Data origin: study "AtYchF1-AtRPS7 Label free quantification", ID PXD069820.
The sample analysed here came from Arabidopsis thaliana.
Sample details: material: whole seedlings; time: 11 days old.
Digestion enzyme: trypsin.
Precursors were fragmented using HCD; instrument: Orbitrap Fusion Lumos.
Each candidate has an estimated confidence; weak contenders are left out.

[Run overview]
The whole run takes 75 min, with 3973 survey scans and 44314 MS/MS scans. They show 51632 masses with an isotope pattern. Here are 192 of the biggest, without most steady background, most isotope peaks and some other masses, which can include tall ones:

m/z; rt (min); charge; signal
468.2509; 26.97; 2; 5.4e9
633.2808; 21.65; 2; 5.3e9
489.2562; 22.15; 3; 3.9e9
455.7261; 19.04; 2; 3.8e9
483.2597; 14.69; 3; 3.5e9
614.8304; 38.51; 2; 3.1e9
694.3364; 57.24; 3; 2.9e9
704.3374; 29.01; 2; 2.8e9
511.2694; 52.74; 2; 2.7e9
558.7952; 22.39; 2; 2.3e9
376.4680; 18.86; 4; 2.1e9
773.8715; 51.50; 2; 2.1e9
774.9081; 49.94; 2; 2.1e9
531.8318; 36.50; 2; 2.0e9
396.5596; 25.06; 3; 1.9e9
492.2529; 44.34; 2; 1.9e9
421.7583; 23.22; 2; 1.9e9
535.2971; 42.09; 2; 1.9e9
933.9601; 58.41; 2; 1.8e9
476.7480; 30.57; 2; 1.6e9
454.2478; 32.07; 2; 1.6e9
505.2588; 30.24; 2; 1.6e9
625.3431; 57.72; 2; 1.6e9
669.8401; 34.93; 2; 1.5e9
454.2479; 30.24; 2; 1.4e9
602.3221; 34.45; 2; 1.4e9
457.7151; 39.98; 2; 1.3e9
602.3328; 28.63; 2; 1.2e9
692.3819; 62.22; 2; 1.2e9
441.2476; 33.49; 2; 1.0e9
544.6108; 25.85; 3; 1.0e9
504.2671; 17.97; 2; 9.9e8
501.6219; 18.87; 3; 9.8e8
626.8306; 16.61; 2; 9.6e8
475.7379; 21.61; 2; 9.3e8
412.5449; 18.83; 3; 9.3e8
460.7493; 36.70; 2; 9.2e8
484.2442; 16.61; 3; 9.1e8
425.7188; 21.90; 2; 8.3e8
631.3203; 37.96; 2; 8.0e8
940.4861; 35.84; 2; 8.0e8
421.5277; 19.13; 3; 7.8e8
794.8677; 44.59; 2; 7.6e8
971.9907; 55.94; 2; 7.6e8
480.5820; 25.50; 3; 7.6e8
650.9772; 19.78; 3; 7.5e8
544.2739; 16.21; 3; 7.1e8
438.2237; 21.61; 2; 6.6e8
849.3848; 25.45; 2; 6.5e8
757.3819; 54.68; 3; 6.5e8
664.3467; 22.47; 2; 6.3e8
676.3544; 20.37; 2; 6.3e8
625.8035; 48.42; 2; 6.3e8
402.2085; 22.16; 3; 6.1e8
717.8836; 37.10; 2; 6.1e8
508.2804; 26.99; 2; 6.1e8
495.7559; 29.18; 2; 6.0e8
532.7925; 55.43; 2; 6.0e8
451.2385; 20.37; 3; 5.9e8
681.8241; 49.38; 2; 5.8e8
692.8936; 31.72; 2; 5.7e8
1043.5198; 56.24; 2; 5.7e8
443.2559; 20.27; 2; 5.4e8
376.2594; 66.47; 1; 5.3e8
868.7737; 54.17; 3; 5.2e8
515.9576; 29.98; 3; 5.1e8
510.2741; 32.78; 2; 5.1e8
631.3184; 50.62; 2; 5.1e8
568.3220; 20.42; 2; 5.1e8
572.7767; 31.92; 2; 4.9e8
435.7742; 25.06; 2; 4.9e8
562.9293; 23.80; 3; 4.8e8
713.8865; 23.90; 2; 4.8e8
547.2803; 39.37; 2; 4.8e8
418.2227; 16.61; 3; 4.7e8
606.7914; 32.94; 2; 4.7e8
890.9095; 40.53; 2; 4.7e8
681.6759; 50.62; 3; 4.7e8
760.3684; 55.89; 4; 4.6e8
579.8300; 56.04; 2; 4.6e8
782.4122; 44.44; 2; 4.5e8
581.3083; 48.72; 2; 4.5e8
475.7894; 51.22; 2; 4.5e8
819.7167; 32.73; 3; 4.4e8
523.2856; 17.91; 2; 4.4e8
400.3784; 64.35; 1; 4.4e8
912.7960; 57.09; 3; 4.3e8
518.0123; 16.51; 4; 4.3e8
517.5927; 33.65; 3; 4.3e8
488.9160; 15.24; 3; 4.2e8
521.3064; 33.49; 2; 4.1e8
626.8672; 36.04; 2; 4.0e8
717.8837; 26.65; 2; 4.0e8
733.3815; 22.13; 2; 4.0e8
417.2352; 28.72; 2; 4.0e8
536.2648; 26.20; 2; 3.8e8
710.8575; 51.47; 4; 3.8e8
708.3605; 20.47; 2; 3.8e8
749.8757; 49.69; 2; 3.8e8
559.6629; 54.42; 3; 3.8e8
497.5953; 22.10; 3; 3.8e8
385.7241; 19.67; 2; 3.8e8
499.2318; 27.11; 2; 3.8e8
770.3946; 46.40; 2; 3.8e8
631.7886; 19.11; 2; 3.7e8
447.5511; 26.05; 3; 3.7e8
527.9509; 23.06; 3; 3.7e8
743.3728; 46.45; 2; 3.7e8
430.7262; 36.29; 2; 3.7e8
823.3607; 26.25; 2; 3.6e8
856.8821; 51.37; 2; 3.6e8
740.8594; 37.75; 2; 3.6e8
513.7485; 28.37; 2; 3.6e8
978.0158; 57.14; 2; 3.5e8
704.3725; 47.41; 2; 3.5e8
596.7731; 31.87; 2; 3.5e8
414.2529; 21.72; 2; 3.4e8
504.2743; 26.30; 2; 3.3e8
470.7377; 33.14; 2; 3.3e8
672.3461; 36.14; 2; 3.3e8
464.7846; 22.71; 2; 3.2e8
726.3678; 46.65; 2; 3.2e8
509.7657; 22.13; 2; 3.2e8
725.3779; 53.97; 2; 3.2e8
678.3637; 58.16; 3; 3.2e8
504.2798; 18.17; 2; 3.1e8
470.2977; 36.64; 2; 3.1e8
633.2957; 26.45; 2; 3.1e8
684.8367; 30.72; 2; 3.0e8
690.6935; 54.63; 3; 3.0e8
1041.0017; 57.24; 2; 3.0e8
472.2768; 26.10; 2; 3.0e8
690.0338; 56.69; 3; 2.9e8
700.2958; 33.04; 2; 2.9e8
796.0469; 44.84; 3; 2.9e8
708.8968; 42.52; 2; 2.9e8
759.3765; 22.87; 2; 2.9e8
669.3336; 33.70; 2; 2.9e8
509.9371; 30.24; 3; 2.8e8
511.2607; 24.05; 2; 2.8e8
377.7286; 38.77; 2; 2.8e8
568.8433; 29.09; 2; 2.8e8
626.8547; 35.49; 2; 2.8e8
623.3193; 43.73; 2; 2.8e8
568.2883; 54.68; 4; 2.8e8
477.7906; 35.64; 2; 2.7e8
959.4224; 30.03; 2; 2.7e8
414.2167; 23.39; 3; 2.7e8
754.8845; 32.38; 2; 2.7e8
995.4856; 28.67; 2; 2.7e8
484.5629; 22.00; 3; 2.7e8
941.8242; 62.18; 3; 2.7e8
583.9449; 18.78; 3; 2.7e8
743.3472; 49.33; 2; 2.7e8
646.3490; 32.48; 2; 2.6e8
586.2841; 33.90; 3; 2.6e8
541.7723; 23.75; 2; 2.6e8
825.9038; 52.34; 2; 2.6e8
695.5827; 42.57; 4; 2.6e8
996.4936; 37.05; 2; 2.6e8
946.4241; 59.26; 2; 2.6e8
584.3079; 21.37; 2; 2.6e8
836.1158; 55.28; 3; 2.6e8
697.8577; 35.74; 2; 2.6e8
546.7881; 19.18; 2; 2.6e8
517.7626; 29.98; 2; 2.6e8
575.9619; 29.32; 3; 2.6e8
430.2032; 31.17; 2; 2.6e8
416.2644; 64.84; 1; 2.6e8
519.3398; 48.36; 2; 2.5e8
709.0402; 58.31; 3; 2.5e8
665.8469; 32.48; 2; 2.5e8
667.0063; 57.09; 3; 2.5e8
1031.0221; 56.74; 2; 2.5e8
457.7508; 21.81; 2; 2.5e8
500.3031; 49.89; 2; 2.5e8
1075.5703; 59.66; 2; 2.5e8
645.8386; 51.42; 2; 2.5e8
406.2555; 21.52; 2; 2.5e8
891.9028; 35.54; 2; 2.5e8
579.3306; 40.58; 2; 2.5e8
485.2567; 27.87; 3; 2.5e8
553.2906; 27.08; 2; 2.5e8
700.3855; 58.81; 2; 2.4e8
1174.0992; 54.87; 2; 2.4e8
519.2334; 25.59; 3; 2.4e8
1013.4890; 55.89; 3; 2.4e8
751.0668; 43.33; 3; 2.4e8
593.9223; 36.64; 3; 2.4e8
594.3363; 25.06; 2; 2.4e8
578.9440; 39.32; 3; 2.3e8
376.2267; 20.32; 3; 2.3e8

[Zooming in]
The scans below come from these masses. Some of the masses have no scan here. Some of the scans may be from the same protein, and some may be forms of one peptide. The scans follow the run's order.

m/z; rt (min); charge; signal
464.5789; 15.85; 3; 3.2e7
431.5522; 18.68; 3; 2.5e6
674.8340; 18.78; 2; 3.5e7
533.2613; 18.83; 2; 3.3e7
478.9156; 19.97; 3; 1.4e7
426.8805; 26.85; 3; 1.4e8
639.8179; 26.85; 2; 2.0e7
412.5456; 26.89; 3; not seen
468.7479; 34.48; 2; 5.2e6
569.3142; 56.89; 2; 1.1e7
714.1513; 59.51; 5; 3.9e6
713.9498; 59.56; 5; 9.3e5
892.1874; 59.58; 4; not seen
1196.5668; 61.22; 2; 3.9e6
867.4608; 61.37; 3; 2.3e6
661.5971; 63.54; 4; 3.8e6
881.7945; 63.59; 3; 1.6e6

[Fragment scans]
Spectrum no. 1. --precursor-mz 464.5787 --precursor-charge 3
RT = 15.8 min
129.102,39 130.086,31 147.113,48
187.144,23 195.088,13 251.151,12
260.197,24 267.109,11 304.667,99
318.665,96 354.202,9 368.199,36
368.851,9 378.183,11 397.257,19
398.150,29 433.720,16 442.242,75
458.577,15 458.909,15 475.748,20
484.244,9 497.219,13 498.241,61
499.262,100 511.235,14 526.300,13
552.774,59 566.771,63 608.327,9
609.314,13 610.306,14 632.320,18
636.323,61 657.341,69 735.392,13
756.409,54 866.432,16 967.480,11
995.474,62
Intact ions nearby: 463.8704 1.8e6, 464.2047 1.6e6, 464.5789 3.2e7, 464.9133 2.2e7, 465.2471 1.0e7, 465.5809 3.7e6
Matched peaks:
y1-H2O: 129.102
y1-NH3: 130.086
y1: 147.113
int. GH: 195.088
int. HL: 251.151
y2: 260.197
int. EH: 267.109
b6^2+: 318.665
b7^2+: 368.199
y3: 397.257
int. MEH: 398.150
b8^2+: 433.720
b4: 442.242
prec-H2O^3+: 458.577
prec-NH3^3+: 458.909
y8^2+: 475.748
int. HVME: 497.219
b9^2+: 498.241
b5: 499.262
int. MEHL: 511.235
y4: 526.300
b10^2+: 566.771
a6: 608.327
y11-H2O^2+: 609.314
b6: 636.323
y5: 657.341
b7: 735.392
y6: 756.409
b8: 866.432
a9: 967.480
b9: 995.474
Rank 1: RGLDGHVMEHLK
Certainty: 0.99
Other possibilities: nothing close
Protein: AT4G23670 protein (At4g23670, Q9SUR0)

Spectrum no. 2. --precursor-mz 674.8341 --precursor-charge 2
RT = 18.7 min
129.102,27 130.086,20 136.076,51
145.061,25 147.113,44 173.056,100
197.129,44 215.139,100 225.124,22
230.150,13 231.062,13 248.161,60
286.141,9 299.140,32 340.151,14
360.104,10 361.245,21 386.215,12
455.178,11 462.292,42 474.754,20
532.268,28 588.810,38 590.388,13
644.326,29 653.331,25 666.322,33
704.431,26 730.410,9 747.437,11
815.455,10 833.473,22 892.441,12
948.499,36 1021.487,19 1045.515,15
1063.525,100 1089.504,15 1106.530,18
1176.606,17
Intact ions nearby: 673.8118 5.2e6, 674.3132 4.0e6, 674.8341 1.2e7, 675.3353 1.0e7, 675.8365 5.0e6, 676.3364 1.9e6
Matched peaks:
y1-H2O: 129.102
y1-NH3: 130.086
a1: 145.061
y1: 147.113
b1: 173.056
int. TL-H2O: 197.129
int. TL: 215.139
y2-H2O: 230.150
int. DD: 231.062
y2: 248.161
b2: 286.141
int. DDE: 360.104
y3: 361.245
y4: 462.292
y8^2+: 474.754
y9^2+: 532.268
y10^2+: 588.810
y5: 590.388
prec-NH3^2+: 666.322
y6: 704.431
y7-H2O: 815.455
y7: 833.473
y8: 948.499
y9-H2O: 1045.515
y9: 1063.525
y10: 1176.606
Rank 1: (carb)-EIDDENKTLTK
Certainty: 0.90
Other possibilities: nothing close
Protein: AT4G23670 protein (At4g23670, Q9SUR0)

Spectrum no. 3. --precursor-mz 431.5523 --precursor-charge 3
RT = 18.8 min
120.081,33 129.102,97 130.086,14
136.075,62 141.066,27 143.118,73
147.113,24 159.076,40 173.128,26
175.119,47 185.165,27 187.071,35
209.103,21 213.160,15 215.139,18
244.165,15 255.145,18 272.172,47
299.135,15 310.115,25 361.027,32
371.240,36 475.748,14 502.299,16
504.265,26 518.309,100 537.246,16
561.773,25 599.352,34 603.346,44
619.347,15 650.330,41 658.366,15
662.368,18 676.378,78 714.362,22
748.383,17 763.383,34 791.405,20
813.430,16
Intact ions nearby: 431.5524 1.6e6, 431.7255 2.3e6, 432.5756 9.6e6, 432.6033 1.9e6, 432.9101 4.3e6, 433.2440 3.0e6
Matched peaks:
y1-H2O: 129.102
y1-NH3: 130.086
a2: 143.118
y1: 147.113
y7^2+: 475.748
y9^2+: 561.773
y5: 714.362
y6: 813.430
Rank 1: GLDGHVMEH(cam)LK
Certainty: 0.45
Other possibilities: GLDGHVME(cam)HLK, 0.20; GLDGHVM(cam)EHLK, 0.05
These differ only in where the modification sits.
Protein: AT4G23670 protein (At4g23670, Q9SUR0), if the peptide is right

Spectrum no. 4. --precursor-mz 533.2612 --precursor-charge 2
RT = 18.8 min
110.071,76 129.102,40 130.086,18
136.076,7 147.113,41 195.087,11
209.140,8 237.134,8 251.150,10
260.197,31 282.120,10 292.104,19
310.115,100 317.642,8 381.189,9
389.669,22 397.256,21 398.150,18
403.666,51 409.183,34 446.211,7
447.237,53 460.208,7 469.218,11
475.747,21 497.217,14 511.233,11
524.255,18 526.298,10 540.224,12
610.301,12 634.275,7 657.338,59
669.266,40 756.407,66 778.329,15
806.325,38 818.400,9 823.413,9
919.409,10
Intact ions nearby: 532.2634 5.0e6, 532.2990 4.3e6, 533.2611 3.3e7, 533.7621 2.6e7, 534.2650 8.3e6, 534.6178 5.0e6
Relative to scan 1, the neutral mass is about 326.21 Da lighter. Recurring here: that scan's y1, y2, y3, y4, y5, y6 and y8^2+. Moved by the same mass, divided by the ion's charge: scan 1's b6 to 310.115 (b3 here), b7 to 409.183 (b4 here), b8 to 540.224 (b5 here), b9 to 669.266 (b6 here), b10^2+ to 403.666 (b7^2+ here).
Matched peaks:
imm(H): 110.071
y1-H2O: 129.102
y1-NH3: 130.086
y1: 147.113
int. GH: 195.087
int. HV-CO: 209.140
int. HV: 237.134
int. HL: 251.150
y2: 260.197
a3: 282.120
b3-H2O: 292.104
b3: 310.115
a4: 381.189
y3: 397.256
int. MEH: 398.150
b7^2+: 403.666
b4: 409.183
y7^2+: 447.237
b8^2+: 460.208
y8^2+: 475.747
int. HVME: 497.217
int. MEHL: 511.233
prec-H2O^2+: 524.255
y4: 526.298
b5: 540.224
y5: 657.338
b6: 669.266
y6: 756.407
a7: 778.329
b7: 806.325
b8: 919.409
Rank 1: DGHVMEHLK
Certainty: 0.99
Other possibilities: nothing close
Protein: AT4G23670 protein (At4g23670, Q9SUR0)

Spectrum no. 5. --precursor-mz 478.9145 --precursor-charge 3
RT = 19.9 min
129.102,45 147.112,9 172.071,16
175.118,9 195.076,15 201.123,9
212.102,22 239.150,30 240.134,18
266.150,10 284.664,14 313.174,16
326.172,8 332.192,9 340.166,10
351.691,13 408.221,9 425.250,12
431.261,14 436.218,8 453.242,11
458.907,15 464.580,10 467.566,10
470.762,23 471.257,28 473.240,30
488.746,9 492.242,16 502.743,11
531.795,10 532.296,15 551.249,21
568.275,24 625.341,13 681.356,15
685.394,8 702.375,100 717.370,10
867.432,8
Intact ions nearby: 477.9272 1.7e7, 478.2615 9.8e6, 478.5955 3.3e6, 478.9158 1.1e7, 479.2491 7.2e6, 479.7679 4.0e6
Matched peaks:
y1-H2O: 129.102
y1: 147.112
b6^2+: 340.166
prec-NH3^3+: 473.240
Rank 1: (carb)-RGLDGHVMEHLK
Certainty: 0.25
Other possibilities: nothing close
Protein: AT4G23670 protein (At4g23670, Q9SUR0), if the peptide is right

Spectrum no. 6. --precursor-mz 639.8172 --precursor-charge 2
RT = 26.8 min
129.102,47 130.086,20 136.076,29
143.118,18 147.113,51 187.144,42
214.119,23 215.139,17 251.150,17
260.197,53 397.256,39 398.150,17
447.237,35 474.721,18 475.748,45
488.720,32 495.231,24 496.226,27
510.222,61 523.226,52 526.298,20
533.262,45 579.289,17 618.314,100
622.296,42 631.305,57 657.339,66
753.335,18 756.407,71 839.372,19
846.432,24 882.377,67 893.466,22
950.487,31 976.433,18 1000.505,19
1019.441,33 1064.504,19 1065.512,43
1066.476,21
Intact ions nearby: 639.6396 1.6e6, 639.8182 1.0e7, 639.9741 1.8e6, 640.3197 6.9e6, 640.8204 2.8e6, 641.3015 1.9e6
Compared with scan 1, the neutral mass is about 113.09 Da lighter. Shared peaks include that scan's y1, y2, y3, y4, y5, y6 and y8^2+. Moved by the same mass, divided by the ion's charge: that scan's b6 to 523.226 (b5 here), b7 to 622.296 (b6 here), b8 to 753.335 (b7 here), b9 to 882.377 (b8 here), b10^2+ to 510.222 (b9^2+ here).
Matched peaks:
y1-H2O: 129.102
y1-NH3: 130.086
y1: 147.113
b2: 214.119
int. HL: 251.150
y2: 260.197
y3: 397.256
int. MEH: 398.150
y7^2+: 447.237
y8^2+: 475.748
a5: 495.231
b9^2+: 510.222
b5: 523.226
y4: 526.298
y9^2+: 533.262
b6: 622.296
prec-NH3^2+: 631.305
y5: 657.339
b7: 753.335
y6: 756.407
b8: 882.377
y7: 893.466
y8: 950.487
b9: 1019.441
y9: 1065.512
Rank 1: (carb)-GLDGHVMEHLK
Certainty: 0.85
Other possibilities: nothing close
Protein: AT4G23670 protein (At4g23670, Q9SUR0)

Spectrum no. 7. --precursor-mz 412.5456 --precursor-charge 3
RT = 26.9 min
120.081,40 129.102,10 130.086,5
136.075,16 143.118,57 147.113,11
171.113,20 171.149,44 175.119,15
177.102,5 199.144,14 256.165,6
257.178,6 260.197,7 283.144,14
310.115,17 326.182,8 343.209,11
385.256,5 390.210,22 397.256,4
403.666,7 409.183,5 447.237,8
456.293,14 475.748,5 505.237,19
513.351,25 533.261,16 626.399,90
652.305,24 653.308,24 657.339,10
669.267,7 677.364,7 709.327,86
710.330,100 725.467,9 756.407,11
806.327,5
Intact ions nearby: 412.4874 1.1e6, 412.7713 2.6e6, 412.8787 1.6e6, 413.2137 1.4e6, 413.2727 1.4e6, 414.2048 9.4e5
Relative to scan 6, the neutral mass is about 43.00 Da lighter. Recurring here: that scan's y1, y2, y3, y5, y6, y7^2+, y8^2+ and y9^2+. Shifted by that mass: that scan's b2 to 171.113, b7 to 710.330.
Matched peaks:
y1-H2O: 129.102
y1-NH3: 130.086
a2: 143.118
y1: 147.113
b2: 171.113
y2: 260.197
int. DGH: 310.115
y3: 397.256
int. DGHV: 409.183
y7^2+: 447.237
y8^2+: 475.748
y9^2+: 533.261
y5: 657.339
b7: 710.330
y6: 756.407
Rank 1: GLDGHVMEHLK
Certainty: 0.99
Other possibilities: nothing close
Protein: AT4G23670 protein (At4g23670, Q9SUR0)
Looks chimeric with: VVGIIPAR (2+), giving y1 175.119, b2 199.144, b3 256.165, y3 343.209, y4 456.293, y6 626.399, y7 725.467

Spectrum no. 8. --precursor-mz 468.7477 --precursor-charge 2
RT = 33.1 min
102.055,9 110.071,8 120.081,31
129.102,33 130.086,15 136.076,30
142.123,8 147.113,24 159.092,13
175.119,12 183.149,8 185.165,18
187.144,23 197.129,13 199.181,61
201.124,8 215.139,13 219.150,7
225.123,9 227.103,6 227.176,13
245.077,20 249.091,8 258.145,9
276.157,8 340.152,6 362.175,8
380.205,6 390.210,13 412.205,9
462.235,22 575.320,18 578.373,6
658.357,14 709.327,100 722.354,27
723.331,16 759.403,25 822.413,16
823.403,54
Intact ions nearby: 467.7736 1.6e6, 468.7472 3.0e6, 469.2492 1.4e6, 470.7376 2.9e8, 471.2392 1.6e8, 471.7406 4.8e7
Matched peaks:
imm(E): 102.055
y1-H2O: 129.102
y1-NH3: 130.086
y1: 147.113
imm(W): 159.092
a2: 187.144
b2-H2O: 197.129
b2: 215.139
y2-H2O: 258.145
y2: 276.157
b3: 362.175
y6-CH4SO^2+: 380.205
y6^2+: 412.205
y3: 462.235
y4: 575.320
y5-CH4SO: 658.357
y5: 722.354
y6-CH4SO: 759.403
y6: 823.403
Rank 1: ITM(ox)IWEK
Certainty: 0.99
Other possibilities: nothing close
Protein: AT4G23670 protein (At4g23670, Q9SUR0) (or a close relative)

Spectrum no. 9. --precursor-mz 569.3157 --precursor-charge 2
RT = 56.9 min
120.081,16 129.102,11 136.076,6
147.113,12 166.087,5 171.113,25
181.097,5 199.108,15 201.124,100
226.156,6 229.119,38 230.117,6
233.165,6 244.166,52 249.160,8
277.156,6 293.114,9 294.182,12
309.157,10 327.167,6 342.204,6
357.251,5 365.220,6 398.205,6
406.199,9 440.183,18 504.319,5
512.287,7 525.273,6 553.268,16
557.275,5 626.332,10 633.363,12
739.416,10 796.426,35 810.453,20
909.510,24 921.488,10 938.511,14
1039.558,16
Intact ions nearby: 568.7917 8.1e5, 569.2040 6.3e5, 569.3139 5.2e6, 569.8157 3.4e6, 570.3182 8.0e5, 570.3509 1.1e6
Matched peaks:
imm(F): 120.081
y1-H2O: 129.102
imm(Y): 136.076
y1: 147.113
a2: 201.124
y2-H2O: 226.156
b2: 229.119
y2: 244.166
int. IY-CO: 249.160
int. IY: 277.156
int. YE: 293.114
b3: 342.204
y3: 357.251
int. IYE: 406.199
int. YEF: 440.183
y4: 504.319
int. IYEF: 553.268
y5: 633.363
y6: 796.426
y7: 909.510
Rank 1: DIIYEFIPK
Certainty: 0.99
Other possibilities: nothing close
Protein: AT4G23670 protein (At4g23670, Q9SUR0)

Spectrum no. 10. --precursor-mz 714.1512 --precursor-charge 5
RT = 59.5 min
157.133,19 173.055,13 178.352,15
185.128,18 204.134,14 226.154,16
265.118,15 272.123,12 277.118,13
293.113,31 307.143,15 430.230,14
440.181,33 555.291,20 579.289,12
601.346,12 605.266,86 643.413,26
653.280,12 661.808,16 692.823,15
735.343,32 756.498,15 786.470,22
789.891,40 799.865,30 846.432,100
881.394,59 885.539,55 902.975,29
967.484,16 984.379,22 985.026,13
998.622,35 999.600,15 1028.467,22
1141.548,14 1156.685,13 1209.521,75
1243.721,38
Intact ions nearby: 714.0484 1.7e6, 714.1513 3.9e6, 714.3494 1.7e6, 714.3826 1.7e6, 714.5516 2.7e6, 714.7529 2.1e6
Matched peaks:
int. DG: 173.055
int. PK: 226.154
int. YE-CO: 265.118
int. EF: 277.118
int. YE: 293.113
y2: 307.143
int. YEF: 440.181
b6: 579.289
y10^2+: 605.266
y5: 653.280
y11^2+: 661.808
y12^2+: 735.343
b14^2+: 789.891
y13^2+: 799.865
b15^2+: 846.432
y14^2+: 881.394
b16^2+: 902.975
y8: 984.379
y10: 1209.521
Rank 1: GLDGHVMEHLKVFDIIYEFIPKSEDSC(cam)VC(cam)K with an M+1 precursor
Certainty: 0.90
Other possibilities: nothing close
Protein: AT4G23670 protein (At4g23670, Q9SUR0)

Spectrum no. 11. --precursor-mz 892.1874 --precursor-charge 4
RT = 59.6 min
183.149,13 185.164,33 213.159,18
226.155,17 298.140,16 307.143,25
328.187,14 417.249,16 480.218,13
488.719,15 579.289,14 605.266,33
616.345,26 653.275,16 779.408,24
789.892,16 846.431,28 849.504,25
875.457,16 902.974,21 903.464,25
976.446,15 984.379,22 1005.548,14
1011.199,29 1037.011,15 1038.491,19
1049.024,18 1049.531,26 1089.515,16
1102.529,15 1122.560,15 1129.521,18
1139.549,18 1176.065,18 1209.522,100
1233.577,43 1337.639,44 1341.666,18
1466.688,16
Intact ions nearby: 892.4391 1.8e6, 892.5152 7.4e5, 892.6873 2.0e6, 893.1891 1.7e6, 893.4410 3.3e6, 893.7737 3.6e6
Matched peaks:
int. PK: 226.155
y2: 307.143
b5: 480.218
b9^2+: 488.719
b6: 579.289
y10^2+: 605.266
y5: 653.275
b14^2+: 789.892
b15^2+: 846.431
b16^2+: 902.974
y8: 984.379
b18^2+: 1049.024
b18^2+ isotope: 1049.531
b10: 1089.515
b19^2+: 1122.560
y10: 1209.522
Rank 1: GLDGHVMEHLKVFDIIYEFIPKSEDSC(cam)VC(cam)K
Certainty: 0.90
Other possibilities: nothing close
Protein: AT4G23670 protein (At4g23670, Q9SUR0)

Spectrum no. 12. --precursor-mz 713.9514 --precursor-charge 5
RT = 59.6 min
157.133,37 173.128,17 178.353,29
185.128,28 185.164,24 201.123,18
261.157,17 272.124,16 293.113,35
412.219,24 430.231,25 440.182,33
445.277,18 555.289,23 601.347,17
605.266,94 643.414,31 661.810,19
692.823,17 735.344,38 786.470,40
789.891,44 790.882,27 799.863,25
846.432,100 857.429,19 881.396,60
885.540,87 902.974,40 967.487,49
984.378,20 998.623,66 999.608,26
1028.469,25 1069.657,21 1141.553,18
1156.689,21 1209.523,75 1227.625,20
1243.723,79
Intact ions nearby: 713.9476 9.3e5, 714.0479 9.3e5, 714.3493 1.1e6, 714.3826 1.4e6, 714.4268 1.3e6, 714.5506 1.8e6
Same neutral mass as scan 11, in a different charge state and at about the same time. The peaks in common include that scan's b14^2+, b15^2+, b16^2+, y8, y10 and y10^2+.
Matched peaks:
int. YEF: 440.182
y10^2+: 605.266
y11^2+: 661.810
y12^2+: 735.344
b14^2+: 789.891
y13^2+: 799.863
b15^2+: 846.432
y14^2+: 881.396
b16^2+: 902.974
y8: 984.378
y10: 1209.523
b21^2+: 1227.625
Rank 1: GLDGHVMEHLKVFDIIYEFIPKSEDSC(cam)VC(cam)K
Certainty: 0.90
Other possibilities: nothing close
Protein: AT4G23670 protein (At4g23670, Q9SUR0)

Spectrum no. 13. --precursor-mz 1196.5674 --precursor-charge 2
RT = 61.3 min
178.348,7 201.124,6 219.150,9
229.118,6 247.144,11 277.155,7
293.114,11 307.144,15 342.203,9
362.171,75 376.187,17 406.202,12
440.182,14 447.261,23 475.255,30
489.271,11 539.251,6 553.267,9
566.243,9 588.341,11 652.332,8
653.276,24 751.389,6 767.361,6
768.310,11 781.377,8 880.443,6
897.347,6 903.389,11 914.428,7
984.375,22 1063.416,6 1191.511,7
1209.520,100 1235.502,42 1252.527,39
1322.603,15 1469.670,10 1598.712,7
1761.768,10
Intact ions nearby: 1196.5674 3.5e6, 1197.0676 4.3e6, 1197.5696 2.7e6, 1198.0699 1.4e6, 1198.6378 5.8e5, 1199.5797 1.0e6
Matched peaks: -
Rank 1: not identified

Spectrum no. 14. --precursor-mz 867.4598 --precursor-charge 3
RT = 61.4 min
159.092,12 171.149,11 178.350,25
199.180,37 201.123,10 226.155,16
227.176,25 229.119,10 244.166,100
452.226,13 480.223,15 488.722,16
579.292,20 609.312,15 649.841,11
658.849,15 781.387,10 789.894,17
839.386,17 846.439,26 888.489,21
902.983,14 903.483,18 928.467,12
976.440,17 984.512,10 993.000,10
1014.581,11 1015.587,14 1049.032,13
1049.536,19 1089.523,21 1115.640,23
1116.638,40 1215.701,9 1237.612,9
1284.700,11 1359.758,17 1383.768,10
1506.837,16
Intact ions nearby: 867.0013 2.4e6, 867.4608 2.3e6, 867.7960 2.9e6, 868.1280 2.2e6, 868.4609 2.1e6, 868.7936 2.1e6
Compared with scan 11, this peptide measures about 965.36 Da lighter. Recurring here: that scan's b5, b6, b9^2+, b10, b14^2+, b15^2+, b16^2+ and b18^2+. Shifted by that mass: that scan's y10 to 244.166 (y2 here).
Matched peaks:
int. II-CO: 199.180
int. LD-CO: 201.123
y2-H2O: 226.155
int. II: 227.176
int. LD: 229.119
y2: 244.166
a5: 452.226
b5: 480.223
b9^2+: 488.722
b6: 579.292
b11^2+: 609.312
b12-H2O^2+: 649.841
b12^2+: 658.849
b14-NH3^2+: 781.387
b14^2+: 789.894
b8: 839.386
b15^2+: 846.439
b16^2+: 902.983
b16^2+ isotope: 903.483
b9: 976.440
b17^2+: 984.512
b18^2+: 1049.032
b18^2+ isotope: 1049.536
b10: 1089.523
y10: 1284.700
y11: 1383.768
Rank 1: GLDGHVMEHLKVFDIIYEFIPK
Certainty: 0.99
Other possibilities: nothing close
Protein: AT4G23670 protein (At4g23670, Q9SUR0)

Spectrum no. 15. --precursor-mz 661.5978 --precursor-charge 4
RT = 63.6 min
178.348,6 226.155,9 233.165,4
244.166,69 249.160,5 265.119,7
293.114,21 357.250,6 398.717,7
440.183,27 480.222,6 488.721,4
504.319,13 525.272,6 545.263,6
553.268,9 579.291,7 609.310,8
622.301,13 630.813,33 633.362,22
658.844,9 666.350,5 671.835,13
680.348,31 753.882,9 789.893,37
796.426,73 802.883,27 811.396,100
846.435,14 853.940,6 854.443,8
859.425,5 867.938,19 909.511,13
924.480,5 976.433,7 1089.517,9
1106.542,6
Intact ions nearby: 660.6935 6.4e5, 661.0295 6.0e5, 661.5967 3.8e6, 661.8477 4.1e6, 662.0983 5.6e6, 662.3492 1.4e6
Against scan 14, this peptide measures about 43.00 Da heavier. Recurring here: that scan's b5, b6, b9, b9^2+, b10 and y2. Shifted by that mass, divided by the ion's charge: scan 14's b11^2+ to 630.813, b12^2+ to 680.348, b14^2+ to 811.396, b15^2+ to 867.938, b16^2+ to 924.480.
Matched peaks:
y2-H2O: 226.155
y2: 244.166
int. YE-CO: 265.119
int. YE: 293.114
y3: 357.250
y6^2+: 398.717
int. YEF: 440.183
b5: 480.222
b9^2+: 488.721
y4: 504.319
b10^2+: 545.263
int. IYEF: 553.268
b6: 579.291
b11-NH3^2+: 622.301
b11^2+: 630.813
y5: 633.362
b12-NH3^2+: 671.835
b12^2+: 680.348
b13^2+: 753.882
y6: 796.426
b14-NH3^2+: 802.883
b14^2+: 811.396
b15-NH3^2+: 859.425
b15^2+: 867.938
y7: 909.511
b16^2+: 924.480
b9: 976.433
b10: 1089.517
Rank 1: GLDGHVMEHLK(carb)VFDIIYEFIPK
Certainty: 0.90
Other possibilities: nothing close
Protein: AT4G23670 protein (At4g23670, Q9SUR0)

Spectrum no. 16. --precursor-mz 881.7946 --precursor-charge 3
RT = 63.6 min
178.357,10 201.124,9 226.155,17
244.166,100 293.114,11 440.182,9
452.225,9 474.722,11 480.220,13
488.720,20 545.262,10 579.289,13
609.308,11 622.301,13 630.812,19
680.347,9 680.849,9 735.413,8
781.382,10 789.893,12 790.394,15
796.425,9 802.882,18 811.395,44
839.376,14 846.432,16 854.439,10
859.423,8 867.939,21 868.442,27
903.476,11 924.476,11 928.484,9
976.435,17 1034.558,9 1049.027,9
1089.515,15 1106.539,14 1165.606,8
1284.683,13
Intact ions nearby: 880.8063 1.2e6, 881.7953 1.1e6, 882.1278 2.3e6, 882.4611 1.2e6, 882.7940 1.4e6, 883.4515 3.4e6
The same neutral mass as scan 15, in a different charge state and at about the same time. Recurring here: that scan's b10^2+, b11^2+, b12^2+, b14^2+, b15^2+, b16^2+, y2 and y6.
Matched peaks:
y2-H2O: 226.155
y2: 244.166
int. YE: 293.114
int. YEF: 440.182
a5: 452.225
b5: 480.220
b9^2+: 488.720
b10^2+: 545.262
b6: 579.289
b11-NH3^2+: 622.301
b11^2+: 630.812
b12^2+: 680.347
b12^2+ isotope: 680.849
y6: 796.425
b14-NH3^2+: 802.882
b14^2+: 811.395
b8: 839.376
b15-NH3^2+: 859.423
b15^2+: 867.939
b15^2+ isotope: 868.442
b16^2+: 924.476
b9: 976.435
b10: 1089.515
y10: 1284.683
Rank 1: GLDGHVMEHLK(carb)VFDIIYEFIPK
Certainty: 0.90
Other possibilities: nothing close
Protein: AT4G23670 protein (At4g23670, Q9SUR0)

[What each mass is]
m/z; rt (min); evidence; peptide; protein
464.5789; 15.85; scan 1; RGLDGHVMEHLK; AT4G23670 protein (Q9SUR0)
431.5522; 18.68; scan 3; GLDGHVMEH(cam)LK (only a guess); AT4G23670 protein (Q9SUR0), if the peptide is right
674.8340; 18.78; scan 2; (carb)-EIDDENKTLTK; AT4G23670 protein (Q9SUR0)
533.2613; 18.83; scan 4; DGHVMEHLK; AT4G23670 protein (Q9SUR0)
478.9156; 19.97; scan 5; (carb)-RGLDGHVMEHLK (only a guess); AT4G23670 protein (Q9SUR0), if the peptide is right
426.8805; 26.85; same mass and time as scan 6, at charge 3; (carb)-GLDGHVMEHLK; AT4G23670 protein (Q9SUR0)
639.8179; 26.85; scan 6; (carb)-GLDGHVMEHLK; AT4G23670 protein (Q9SUR0)
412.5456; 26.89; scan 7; GLDGHVMEHLK; AT4G23670 protein (Q9SUR0)
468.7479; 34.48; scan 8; ITM(ox)IWEK; AT4G23670 protein (Q9SUR0) (or a close relative)
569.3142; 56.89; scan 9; DIIYEFIPK; AT4G23670 protein (Q9SUR0)
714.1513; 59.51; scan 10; GLDGHVMEHLKVFDIIYEFIPKSEDSC(cam)VC(cam)K with an M+1 precursor; AT4G23670 protein (Q9SUR0)
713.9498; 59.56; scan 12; GLDGHVMEHLKVFDIIYEFIPKSEDSC(cam)VC(cam)K; AT4G23670 protein (Q9SUR0)
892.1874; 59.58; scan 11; GLDGHVMEHLKVFDIIYEFIPKSEDSC(cam)VC(cam)K; AT4G23670 protein (Q9SUR0)
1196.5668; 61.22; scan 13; not assigned; -
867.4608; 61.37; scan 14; GLDGHVMEHLKVFDIIYEFIPK; AT4G23670 protein (Q9SUR0)
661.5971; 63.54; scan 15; GLDGHVMEHLK(carb)VFDIIYEFIPK; AT4G23670 protein (Q9SUR0)
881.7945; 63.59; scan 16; GLDGHVMEHLK(carb)VFDIIYEFIPK; AT4G23670 protein (Q9SUR0)

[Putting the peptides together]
- Scans 1, 2, 4, 6, 7, 8, 9, 10, 11, 12, 14, 15 and 16: 8 peptides of AT4G23670 protein (At4g23670, Q9SUR0). These scans cover residues 74-122 of its 151 residues. 1 of the peptides could also come from a close relative. Scans 3 and 5 may belong here too.